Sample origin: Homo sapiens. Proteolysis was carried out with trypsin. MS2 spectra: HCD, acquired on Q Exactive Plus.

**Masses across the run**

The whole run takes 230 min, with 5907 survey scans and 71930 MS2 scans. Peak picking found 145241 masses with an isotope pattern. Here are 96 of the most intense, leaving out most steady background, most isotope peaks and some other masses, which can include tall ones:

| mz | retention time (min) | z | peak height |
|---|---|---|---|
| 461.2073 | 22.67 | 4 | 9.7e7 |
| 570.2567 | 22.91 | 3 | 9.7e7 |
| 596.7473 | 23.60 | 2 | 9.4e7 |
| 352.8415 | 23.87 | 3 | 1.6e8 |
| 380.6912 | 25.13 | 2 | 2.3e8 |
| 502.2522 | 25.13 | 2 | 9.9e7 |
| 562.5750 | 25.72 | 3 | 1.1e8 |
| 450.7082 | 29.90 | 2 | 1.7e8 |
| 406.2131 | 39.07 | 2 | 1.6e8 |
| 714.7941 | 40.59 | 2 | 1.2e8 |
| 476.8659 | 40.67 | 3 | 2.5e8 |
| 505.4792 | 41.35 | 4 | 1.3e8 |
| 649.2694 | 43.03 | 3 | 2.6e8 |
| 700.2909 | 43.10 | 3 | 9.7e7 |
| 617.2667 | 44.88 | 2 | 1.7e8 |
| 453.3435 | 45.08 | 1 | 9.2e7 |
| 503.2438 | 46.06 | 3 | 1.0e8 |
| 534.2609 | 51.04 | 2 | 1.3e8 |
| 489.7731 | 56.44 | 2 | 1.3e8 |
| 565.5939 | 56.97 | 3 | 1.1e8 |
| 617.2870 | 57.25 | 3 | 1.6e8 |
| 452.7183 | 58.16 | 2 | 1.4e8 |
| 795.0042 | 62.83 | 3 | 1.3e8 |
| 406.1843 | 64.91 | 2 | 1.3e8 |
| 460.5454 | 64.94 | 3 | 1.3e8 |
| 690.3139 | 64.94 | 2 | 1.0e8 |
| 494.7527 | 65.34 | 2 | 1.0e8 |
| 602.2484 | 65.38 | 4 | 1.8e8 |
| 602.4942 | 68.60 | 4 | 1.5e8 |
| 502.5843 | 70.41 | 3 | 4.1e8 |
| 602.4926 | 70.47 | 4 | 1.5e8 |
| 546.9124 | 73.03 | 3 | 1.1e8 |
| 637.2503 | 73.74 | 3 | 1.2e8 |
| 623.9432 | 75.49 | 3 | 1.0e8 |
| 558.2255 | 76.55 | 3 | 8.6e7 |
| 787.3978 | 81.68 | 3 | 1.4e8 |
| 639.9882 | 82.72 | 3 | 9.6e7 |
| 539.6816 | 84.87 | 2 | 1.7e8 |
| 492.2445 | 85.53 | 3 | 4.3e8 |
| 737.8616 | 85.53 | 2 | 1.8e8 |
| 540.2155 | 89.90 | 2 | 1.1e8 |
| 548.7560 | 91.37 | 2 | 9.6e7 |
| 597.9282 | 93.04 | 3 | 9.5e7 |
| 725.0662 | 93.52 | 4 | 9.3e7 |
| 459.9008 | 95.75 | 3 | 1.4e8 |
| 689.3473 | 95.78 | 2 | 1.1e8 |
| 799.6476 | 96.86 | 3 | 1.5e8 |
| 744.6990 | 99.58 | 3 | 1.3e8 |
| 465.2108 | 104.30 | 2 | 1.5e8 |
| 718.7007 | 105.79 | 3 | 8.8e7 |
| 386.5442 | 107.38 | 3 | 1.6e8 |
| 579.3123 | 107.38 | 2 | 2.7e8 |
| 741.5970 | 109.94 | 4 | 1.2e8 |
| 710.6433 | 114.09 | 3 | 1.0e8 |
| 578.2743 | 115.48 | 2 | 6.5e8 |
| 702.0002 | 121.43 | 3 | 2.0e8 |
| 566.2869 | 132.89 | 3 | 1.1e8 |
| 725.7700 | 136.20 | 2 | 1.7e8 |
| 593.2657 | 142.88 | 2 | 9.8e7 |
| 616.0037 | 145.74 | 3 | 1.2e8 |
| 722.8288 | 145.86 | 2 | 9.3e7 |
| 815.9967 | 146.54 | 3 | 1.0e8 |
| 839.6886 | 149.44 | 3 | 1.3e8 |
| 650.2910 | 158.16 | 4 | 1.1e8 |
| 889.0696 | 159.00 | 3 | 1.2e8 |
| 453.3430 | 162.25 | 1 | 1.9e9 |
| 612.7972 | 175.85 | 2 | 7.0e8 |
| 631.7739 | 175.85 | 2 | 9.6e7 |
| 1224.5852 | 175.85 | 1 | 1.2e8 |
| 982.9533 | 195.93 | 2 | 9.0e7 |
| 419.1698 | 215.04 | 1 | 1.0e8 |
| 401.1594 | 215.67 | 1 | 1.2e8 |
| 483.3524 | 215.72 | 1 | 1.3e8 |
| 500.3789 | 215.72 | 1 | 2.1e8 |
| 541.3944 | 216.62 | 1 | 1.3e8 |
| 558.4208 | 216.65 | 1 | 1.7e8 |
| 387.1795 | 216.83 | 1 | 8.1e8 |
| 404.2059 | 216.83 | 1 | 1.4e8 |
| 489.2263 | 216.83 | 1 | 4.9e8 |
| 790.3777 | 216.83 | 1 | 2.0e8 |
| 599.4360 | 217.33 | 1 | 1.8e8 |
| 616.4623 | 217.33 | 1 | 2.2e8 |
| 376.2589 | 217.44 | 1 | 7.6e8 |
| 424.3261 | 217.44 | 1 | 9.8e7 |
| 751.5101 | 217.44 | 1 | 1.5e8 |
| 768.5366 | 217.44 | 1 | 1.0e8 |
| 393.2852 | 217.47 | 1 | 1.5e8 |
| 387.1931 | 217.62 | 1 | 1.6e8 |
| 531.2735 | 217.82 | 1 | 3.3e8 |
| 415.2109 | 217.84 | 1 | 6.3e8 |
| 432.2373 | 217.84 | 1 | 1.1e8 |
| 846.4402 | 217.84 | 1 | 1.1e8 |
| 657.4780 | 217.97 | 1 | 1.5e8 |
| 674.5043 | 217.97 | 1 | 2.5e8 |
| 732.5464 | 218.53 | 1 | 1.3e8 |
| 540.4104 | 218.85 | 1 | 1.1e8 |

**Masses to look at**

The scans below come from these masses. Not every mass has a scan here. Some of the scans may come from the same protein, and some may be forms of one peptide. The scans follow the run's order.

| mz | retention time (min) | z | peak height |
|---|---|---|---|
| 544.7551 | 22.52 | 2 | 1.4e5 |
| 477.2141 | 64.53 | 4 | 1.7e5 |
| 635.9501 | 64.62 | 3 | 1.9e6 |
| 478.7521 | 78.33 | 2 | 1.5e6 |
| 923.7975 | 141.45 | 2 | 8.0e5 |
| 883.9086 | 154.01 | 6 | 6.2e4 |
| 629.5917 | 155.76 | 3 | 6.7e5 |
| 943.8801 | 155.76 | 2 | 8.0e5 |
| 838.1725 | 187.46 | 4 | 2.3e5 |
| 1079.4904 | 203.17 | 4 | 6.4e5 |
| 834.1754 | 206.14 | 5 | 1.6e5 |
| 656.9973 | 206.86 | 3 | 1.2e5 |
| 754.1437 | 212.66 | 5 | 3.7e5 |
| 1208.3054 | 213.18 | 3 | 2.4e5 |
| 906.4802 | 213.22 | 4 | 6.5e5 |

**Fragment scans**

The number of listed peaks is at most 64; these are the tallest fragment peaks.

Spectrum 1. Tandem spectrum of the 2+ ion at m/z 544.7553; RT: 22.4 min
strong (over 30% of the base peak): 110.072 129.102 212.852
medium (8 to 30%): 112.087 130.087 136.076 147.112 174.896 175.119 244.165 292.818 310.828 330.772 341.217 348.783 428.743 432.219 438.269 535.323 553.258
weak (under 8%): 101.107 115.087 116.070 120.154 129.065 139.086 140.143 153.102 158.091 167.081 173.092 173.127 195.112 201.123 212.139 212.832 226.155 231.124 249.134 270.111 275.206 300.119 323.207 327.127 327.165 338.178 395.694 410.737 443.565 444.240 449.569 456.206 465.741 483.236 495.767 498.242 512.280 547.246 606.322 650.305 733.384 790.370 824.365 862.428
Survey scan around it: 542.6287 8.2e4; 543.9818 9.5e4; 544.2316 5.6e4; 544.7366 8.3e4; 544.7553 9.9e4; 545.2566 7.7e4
Call: KEES[Phospho]PPPPK, very high, 99%
Ions assigned:
- 101.107: a1
- 129.102: y1-H2O
- 130.087: y1-NH3
- 147.112: y1
- 226.155: y2-H2O
- 244.165: y2
- 323.207: y3-H2O
- 341.217: y3
- 438.269: y4
- 456.206: b4-H3PO4
- 495.767: p-H3PO4(2+)
- 535.323: y5
- 553.258: b5-H3PO4
- 733.384: y7-H3PO4
- 862.428: y8-H3PO4

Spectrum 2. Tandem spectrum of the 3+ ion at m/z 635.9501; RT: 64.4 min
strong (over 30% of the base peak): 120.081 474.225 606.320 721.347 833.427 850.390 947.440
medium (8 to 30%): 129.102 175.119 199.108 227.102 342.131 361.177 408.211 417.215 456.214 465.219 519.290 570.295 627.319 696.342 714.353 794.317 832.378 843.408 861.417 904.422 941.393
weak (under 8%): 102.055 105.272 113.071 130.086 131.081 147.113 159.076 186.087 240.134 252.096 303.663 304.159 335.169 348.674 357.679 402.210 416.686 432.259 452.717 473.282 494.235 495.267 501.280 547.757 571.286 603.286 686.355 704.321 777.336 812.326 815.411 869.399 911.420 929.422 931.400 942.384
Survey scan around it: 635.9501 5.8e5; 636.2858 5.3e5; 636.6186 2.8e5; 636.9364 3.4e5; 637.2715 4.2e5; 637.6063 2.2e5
Call: ASSRVS[Phospho]GSFPEDSSKER, high, 95%
Ions assigned:
- 102.055: imm(E)
- 120.081: imm(F)
- 131.081: a2
- 159.076: b2
- 175.119: y1
- 199.108: PE-CO internal
- 227.102: PE internal
- 303.663: y5(2+)
- 304.159: y2
- 342.131: PED internal
- 357.679: b8-H3PO4(2+)
- 361.177: y6(2+)
- 402.210: b4
- 432.259: y3
- 465.219: y8-H2O(2+)
- 473.282: a5
- 474.225: y8(2+)
- 501.280: b5
- 519.290: y4
- 547.757: y9(2+)
- 570.295: b6-H3PO4
- 603.286: p-H3PO4(3+)
- 606.320: y5
- 627.319: b7-H3PO4
- 704.321: y6-NH3
- 714.353: b8-H3PO4
- 721.347: y6
- 794.317: b8-H2O
- 812.326: b8
- 832.378: y7-H2O
- 850.390: y7
- 861.417: b9-H3PO4
- 929.422: y8-H2O
- 941.393: b9-H2O
- 947.440: y8

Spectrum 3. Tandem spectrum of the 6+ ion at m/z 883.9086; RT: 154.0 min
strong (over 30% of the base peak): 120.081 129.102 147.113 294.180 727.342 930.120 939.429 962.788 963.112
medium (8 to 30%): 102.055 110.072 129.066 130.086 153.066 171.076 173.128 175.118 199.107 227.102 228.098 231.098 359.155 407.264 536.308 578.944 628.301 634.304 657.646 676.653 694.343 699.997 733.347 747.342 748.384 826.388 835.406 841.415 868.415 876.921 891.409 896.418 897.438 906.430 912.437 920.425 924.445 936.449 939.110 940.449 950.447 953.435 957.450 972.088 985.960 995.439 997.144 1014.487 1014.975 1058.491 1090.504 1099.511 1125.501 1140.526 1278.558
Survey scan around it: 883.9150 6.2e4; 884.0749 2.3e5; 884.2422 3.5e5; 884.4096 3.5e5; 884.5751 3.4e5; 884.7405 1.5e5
Call: none found

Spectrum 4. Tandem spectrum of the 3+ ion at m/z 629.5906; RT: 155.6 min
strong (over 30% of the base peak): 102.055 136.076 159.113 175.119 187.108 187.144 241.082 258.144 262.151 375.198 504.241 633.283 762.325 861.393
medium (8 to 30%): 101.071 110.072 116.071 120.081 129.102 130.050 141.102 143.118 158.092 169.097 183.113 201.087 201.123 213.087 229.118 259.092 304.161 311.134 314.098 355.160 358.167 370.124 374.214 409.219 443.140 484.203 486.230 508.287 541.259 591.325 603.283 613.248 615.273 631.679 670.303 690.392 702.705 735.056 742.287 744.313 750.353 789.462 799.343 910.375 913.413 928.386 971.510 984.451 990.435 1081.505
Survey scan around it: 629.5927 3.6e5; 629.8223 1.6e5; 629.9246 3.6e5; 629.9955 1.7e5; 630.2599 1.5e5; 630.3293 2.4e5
Call: SVAVS[Phospho]DEEEVEEEAER, very high, 99%
Ions assigned:
- 102.055: imm(E)
- 158.092: y1-NH3
- 159.113: a2
- 169.097: b2-H2O
- 175.119: y1
- 187.108: b2
- 201.087: EA internal
- 201.123: EV-CO internal
- 229.118: EV internal
- 241.082: EE-H2O internal
- 258.144: b3
- 259.092: EE internal
- 304.161: y2
- 358.167: y3-NH3
- 375.198: y3
- 486.230: y4-H2O
- 504.241: y4
- 541.259: b6-H3PO4
- 615.273: y5-H2O
- 633.283: y5
- 670.303: b7-H3PO4
- 744.313: y6-H2O
- 762.325: y6
- 799.343: b8-H3PO4
- 861.393: y7
- 928.386: b9-H3PO4
- 990.435: y8

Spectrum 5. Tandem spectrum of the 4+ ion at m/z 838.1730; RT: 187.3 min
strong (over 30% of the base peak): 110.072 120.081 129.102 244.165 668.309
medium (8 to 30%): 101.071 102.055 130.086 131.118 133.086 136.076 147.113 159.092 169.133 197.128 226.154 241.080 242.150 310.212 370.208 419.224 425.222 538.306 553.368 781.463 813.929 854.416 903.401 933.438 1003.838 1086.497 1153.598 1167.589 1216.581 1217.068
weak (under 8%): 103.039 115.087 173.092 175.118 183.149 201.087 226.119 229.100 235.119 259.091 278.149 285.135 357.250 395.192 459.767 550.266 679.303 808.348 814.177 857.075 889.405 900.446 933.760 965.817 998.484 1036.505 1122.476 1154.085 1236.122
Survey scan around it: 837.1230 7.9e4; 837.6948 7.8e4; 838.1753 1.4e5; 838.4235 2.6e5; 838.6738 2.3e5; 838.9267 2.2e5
Call: AQRENS[Phospho]PAAFPDREGVPPTALFHPMPVLPK, high, 90%
Ions assigned:
- 101.071: imm(Q)
- 102.055: imm(E)
- 110.072: imm(H)
- 120.081: imm(F)
- 129.102: y1-H2O
- 130.086: y1-NH3
- 147.113: y1
- 169.133: VP-CO internal
- 173.092: TA internal
- 197.128: VP internal
- 226.154: y2-H2O
- 229.100: PM internal
- 235.119: HP internal
- 244.165: y2
- 285.135: FH internal
- 310.212: PVL internal
- 357.250: y3
- 425.222: PMPV internal
- 459.767: y8(2+)
- 538.306: PMPVL internal
- 553.368: y5
- 668.309: b6-H3PO4
- 781.463: y7
- 854.416: b16-H3PO4(2+)
- 857.075: b23(3+)
- 889.405: b24(3+)
- 903.401: b16(2+)
- 998.484: b27(3+)
- 1086.497: b20(2+)
- 1167.589: b22-H3PO4(2+)
- 1216.581: b22(2+)
- 1236.122: b23-H3PO4(2+)

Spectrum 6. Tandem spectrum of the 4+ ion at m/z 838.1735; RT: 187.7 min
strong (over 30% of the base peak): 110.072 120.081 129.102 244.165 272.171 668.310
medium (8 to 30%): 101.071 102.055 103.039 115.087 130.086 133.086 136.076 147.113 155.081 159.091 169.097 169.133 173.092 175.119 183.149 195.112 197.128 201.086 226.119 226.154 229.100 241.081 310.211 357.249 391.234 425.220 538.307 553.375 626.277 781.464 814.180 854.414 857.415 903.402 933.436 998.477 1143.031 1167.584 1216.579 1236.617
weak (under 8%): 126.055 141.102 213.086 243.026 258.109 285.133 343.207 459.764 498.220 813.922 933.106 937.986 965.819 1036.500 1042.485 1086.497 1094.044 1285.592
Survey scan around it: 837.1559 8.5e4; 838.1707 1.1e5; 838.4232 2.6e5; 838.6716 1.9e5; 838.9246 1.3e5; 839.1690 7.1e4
The same precursor as scan 5 and at about the same time. Recurring here: scan 5's b22(2+), b27(3+), y1, y2, y3, y5, y7 and y8(2+).
Call: AQRENS[Phospho]PAAFPDREGVPPTALFHPMPVLPK, high, 90%
Ions assigned:
- 101.071: imm(Q)
- 102.055: imm(E)
- 110.072: imm(H)
- 120.081: imm(F)
- 129.102: y1-H2O
- 130.086: y1-NH3
- 141.102: PA-CO internal
- 147.113: y1
- 155.081: TA-H2O internal
- 169.097: PA internal
- 169.133: VP-CO internal
- 173.092: TA internal
- 195.112: PP internal
- 197.128: VP internal
- 213.086: PD internal
- 226.154: y2-H2O
- 229.100: PM internal
- 244.165: y2
- 285.133: FH internal
- 310.211: PVL internal
- 357.249: y3
- 391.234: y7(2+)
- 425.220: PMPV internal
- 459.764: y8(2+)
- 538.307: PMPVL internal
- 553.375: y5
- 668.310: b6-H3PO4
- 781.464: y7
- 854.414: b16-H3PO4(2+)
- 903.402: b16(2+)
- 933.106: b25(3+)
- 933.436: b25(3+) 13C
- 998.477: b27(3+)
- 1086.497: b20(2+)
- 1094.044: b21-H3PO4(2+)
- 1143.031: b21(2+)
- 1167.584: b22-H3PO4(2+)
- 1216.579: b22(2+)

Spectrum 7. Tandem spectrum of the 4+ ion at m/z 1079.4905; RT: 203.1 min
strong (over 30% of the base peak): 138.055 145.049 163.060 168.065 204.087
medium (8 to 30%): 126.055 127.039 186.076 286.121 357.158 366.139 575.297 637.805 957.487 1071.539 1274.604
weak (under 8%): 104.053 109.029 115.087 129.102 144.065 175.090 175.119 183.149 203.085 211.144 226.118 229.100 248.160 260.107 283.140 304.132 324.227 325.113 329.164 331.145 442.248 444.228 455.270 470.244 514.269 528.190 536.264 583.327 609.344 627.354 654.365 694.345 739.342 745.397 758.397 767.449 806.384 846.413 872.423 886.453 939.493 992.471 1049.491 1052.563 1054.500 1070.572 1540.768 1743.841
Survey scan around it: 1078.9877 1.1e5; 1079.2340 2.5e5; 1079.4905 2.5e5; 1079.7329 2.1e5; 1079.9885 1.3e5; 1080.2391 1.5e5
Call: no confident match

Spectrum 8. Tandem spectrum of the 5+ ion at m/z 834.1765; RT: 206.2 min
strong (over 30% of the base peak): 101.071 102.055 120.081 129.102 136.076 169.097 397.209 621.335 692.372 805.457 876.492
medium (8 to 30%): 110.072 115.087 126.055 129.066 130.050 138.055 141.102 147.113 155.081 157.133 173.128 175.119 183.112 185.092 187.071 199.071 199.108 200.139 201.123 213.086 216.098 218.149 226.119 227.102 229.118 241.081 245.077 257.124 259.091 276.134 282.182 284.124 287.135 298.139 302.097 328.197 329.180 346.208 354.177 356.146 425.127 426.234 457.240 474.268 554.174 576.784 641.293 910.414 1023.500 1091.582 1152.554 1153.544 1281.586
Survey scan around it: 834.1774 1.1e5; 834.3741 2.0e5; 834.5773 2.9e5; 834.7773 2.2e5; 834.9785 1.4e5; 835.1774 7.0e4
Call: KAPEPEEEIEEVEESEDEGEDPALDS[Phospho]LSQAIAFQQAK, low, 55%; KAPEPEEEIEEVEES[Phospho]EDEGEDPALDSLSQAIAFQQAK, very low, 30%
The doubt is over which residue is modified.
Ions assigned, taking the likeliest candidate:
- 101.071: imm(Q)
- 102.055: imm(E)
- 120.081: imm(F)
- 129.102: y1-H2O
- 141.102: AP-CO internal
- 147.113: y1
- 169.097: AP internal
- 183.112: b2-NH3
- 185.092: DP-CO internal
- 187.071: EG internal
- 199.108: PE-CO internal
- 200.139: b2
- 201.123: y2-NH3
- 213.086: DP internal
- 216.098: SQ internal
- 218.149: y2
- 227.102: PE internal
- 229.118: EV internal
- 241.081: EE-H2O internal
- 245.077: ED internal
- 257.124: QQ internal
- 259.091: EE internal
- 276.134: FQ internal
- 282.182: PAL internal
- 284.124: DPA internal
- 287.135: SQA internal
- 298.139: APE internal
- 302.097: DEG internal
- 328.197: y3-H2O
- 329.180: y3-NH3
- 346.208: y3
- 356.146: EPE internal
- 397.209: DPAL internal
- 426.234: b4
- 457.240: y4-NH3
- 474.268: y4
- 621.335: y5
- 641.293: b11(2+)
- 692.372: y6
- 805.457: y7
- 876.492: y8
- 910.414: b8
- 1023.500: b9
- 1091.582: y10
- 1281.586: b11

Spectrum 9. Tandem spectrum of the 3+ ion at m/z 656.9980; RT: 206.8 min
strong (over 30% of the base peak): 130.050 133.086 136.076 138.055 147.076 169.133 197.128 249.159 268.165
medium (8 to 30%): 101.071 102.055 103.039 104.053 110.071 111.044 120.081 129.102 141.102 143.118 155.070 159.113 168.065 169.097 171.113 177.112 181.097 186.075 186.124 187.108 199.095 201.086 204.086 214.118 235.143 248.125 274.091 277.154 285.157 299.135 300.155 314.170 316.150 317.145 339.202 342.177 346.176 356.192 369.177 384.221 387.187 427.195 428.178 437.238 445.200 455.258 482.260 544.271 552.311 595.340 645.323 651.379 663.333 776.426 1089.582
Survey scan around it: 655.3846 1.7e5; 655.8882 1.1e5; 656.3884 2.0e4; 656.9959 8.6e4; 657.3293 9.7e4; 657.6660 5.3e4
Call: IYSVEALPVAAVNVQS[Phospho]TQ, high, 90%
Ions assigned:
- 101.071: imm(Q)
- 102.055: imm(E)
- 130.050: y1-NH3
- 136.076: imm(Y)
- 147.076: y1
- 248.125: y2
- 249.159: a2
- 268.165: PVA internal
- 277.154: b2
- 285.157: AVN internal
- 300.155: VEA internal
- 314.170: EAL internal
- 316.150: SVE internal
- 317.145: y3-H3PO4
- 339.202: PVAA internal
- 342.177: NVQ internal
- 346.176: b3-H2O
- 356.192: AAVN internal
- 384.221: AVNV internal
- 387.187: SVEA internal
- 445.200: y4-H3PO4
- 544.271: y5-H3PO4
- 552.311: PVAAVN internal
- 645.323: b6-H2O
- 663.333: b6
- 776.426: b7

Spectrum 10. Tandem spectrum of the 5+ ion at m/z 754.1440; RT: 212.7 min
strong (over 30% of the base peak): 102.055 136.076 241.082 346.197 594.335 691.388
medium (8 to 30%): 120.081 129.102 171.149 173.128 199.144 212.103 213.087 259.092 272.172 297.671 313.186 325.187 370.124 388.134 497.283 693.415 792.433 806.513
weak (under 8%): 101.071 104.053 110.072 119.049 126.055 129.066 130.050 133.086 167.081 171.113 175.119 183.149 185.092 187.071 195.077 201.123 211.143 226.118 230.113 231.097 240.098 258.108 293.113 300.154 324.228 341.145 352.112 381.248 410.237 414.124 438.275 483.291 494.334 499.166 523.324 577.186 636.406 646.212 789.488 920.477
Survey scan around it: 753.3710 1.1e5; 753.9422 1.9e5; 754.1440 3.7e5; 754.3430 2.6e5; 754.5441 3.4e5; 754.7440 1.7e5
Call: VVNPLIGLLGEYGGDS[Phospho]DYEEEEEEEQTPPPQPR at M+1, low, 45%; VVNPLIGLLGEY[Phospho]GGDSDYEEEEEEEQTPPPQPR at M+1, very low, 20%; VVNPLIGLLGEYGGDSDY[Phospho]EEEEEEEQTPPPQPR at M+1, very low, 20%
The doubt is over which residue is modified.
Ions assigned, taking the likeliest candidate:
- 101.071: imm(Q)
- 102.055: imm(E)
- 136.076: imm(Y)
- 171.113: IG internal
- 171.149: a2
- 175.119: y1
- 183.149: PL-CO internal
- 187.071: GE internal
- 199.144: b2
- 211.143: PL internal
- 212.103: NP internal
- 226.118: PQ internal
- 230.113: QT internal
- 231.097: EE-CO internal
- 240.098: EQ-H2O internal
- 241.082: EE-H2O internal
- 258.108: EQ internal
- 259.092: EE internal
- 272.172: y2
- 293.113: EY internal
- 297.671: y5(2+)
- 300.154: LGE internal
- 313.186: b3
- 324.228: PLI internal
- 325.187: NPL internal
- 346.197: y6(2+)
- 370.124: EEE-H2O internal
- 381.248: PLIG internal
- 388.134: EEE internal
- 410.237: b4
- 494.334: PLIGL internal
- 497.283: y4
- 523.324: b5
- 594.335: y5
- 636.406: b6
- 691.388: y6
- 789.488: b8-NH3
- 792.433: y7
- 806.513: b8

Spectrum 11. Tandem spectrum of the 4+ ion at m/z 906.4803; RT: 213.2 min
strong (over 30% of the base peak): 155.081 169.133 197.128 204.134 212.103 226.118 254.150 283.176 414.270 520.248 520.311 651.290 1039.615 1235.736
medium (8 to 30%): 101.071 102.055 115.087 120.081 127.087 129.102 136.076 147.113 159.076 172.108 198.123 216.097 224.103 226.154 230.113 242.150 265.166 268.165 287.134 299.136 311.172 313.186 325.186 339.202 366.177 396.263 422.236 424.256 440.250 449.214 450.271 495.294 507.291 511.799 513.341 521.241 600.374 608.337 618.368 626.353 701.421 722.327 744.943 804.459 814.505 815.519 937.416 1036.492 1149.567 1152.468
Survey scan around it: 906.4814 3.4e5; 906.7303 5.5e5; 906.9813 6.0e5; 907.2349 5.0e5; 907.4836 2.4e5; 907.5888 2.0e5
Call: ATSGPAAMAS[Phospho]QVLTQSAQLALGPGVPVPQLTSVPLGK, low, 40%; AT[Phospho]SGPAAMASQVLTQSAQLALGPGVPVPQLTSVPLGK, very low, 30%; ATS[Phospho]GPAAMASQVLTQSAQLALGPGVPVPQLTSVPLGK, very low, 15%
The doubt is over which residue is modified.
Ions assigned, taking the likeliest candidate:
- 101.071: imm(Q)
- 129.102: y1-H2O
- 147.113: y1
- 155.081: b2-H2O
- 204.134: y2
- 212.103: GPG internal
- 226.118: GPA internal
- 242.150: ALG internal
- 254.150: PGV internal
- 268.165: LGP internal
- 287.134: QSA internal
- 299.136: b4-H2O
- 311.172: GPGV internal
- 313.186: AQL internal
- 325.186: VPQ internal
- 339.202: PQL internal
- 396.263: y4-H2O
- 414.270: y4
- 440.250: PQLT internal
- 450.271: PGVPV internal
- 511.799: y10-NH3(2+)
- 513.341: y5
- 520.311: y10(2+)
- 600.374: y6
- 618.368: y12(2+)
- 626.353: PQLTSV internal
- 701.421: y7
- 744.943: y15(2+)
- 814.505: y8
- 1039.615: y10
- 1152.468: b12
- 1235.736: y12

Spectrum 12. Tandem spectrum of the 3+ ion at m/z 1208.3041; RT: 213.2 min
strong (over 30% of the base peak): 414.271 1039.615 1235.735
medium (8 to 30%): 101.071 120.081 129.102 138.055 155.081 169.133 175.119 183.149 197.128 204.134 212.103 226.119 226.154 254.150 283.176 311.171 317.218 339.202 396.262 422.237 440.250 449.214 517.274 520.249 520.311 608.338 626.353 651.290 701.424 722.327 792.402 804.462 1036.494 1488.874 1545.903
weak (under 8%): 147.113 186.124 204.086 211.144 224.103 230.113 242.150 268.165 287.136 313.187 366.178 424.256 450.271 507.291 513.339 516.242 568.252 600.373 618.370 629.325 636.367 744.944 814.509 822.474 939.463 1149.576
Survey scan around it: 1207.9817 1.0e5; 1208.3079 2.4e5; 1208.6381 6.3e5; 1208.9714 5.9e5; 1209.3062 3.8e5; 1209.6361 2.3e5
Call: ATSGPAAMAS[Phospho]QVLTQSAQLALGPGVPVPQLTSVPLGK, very low, 35%; ATSGPAAMASQVLTQS[Phospho]AQLALGPGVPVPQLTSVPLGK, very low, 15%; ATSGPAAMASQVLT[Phospho]QSAQLALGPGVPVPQLTSVPLGK, very low, 15%; ATS[Phospho]GPAAMASQVLTQSAQLALGPGVPVPQLTSVPLGK, very low, 10%
The doubt is over which residue is modified.
Ions assigned, taking the likeliest candidate:
- 101.071: imm(Q)
- 129.102: y1-H2O
- 147.113: y1
- 155.081: b2-H2O
- 186.124: y2-H2O
- 204.134: y2
- 212.103: GPG internal
- 226.119: GPA internal
- 242.150: ALG internal
- 254.150: PGV internal
- 268.165: LGP internal
- 287.136: QSA internal
- 311.171: GPGV internal
- 313.187: AQL internal
- 317.218: y3
- 339.202: PQL internal
- 396.262: y4-H2O
- 414.271: y4
- 422.237: PVPQ internal
- 440.250: PQLT internal
- 450.271: PGVPV internal
- 513.339: y5
- 520.311: y10(2+)
- 600.373: y6
- 618.370: y12(2+)
- 626.353: PQLTSV internal
- 636.367: PVPQLT internal
- 701.424: y7
- 744.944: y15(2+)
- 814.509: y8
- 1039.615: y10
- 1235.735: y12
- 1488.874: y15
- 1545.903: y16

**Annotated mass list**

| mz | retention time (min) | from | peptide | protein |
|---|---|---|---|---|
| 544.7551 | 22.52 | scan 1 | KEES[Phospho]PPPPK | RBM6 |
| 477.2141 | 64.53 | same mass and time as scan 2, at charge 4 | ASSRVS[Phospho]GSFPEDSSKER | STX7 |
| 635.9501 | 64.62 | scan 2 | ASSRVS[Phospho]GSFPEDSSKER | STX7 |
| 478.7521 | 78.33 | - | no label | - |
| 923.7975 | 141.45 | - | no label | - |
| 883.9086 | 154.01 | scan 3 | no label | - |
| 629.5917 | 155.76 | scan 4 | SVAVS[Phospho]DEEEVEEEAER | MORC2 |
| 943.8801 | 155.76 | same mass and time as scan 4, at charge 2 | SVAVS[Phospho]DEEEVEEEAER | MORC2 |
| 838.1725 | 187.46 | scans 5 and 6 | AQRENS[Phospho]PAAFPDREGVPPTALFHPMPVLPK | CTDP1 |
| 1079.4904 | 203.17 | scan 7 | no label | - |
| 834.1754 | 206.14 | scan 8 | KAPEPEEEIEEVEESEDEGEDPALDS[Phospho]LSQAIAFQQAK (site uncertain) | ZCRB1 |
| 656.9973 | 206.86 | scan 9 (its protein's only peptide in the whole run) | IYSVEALPVAAVNVQS[Phospho]TQ | FASTKD2 (rests on one peptide) |
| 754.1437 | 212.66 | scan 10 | VVNPLIGLLGEYGGDS[Phospho]DYEEEEEEEQTPPPQPR at M+1 (site uncertain) | RBM6 |
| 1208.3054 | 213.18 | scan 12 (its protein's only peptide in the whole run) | ATSGPAAMAS[Phospho]QVLTQSAQLALGPGVPVPQLTSVPLGK (only a guess) | GMEB2, if the peptide is right (rests on one peptide) |
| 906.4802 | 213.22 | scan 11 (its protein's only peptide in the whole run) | ATSGPAAMAS[Phospho]QVLTQSAQLALGPGVPVPQLTSVPLGK (site uncertain) | GMEB2 (rests on one peptide) |

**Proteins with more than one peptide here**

- Scans 1 and 10: 2 peptides of RNA-binding protein 6 (RBM6, P78332). These scans cover residues 888-929 of its 1123 residues.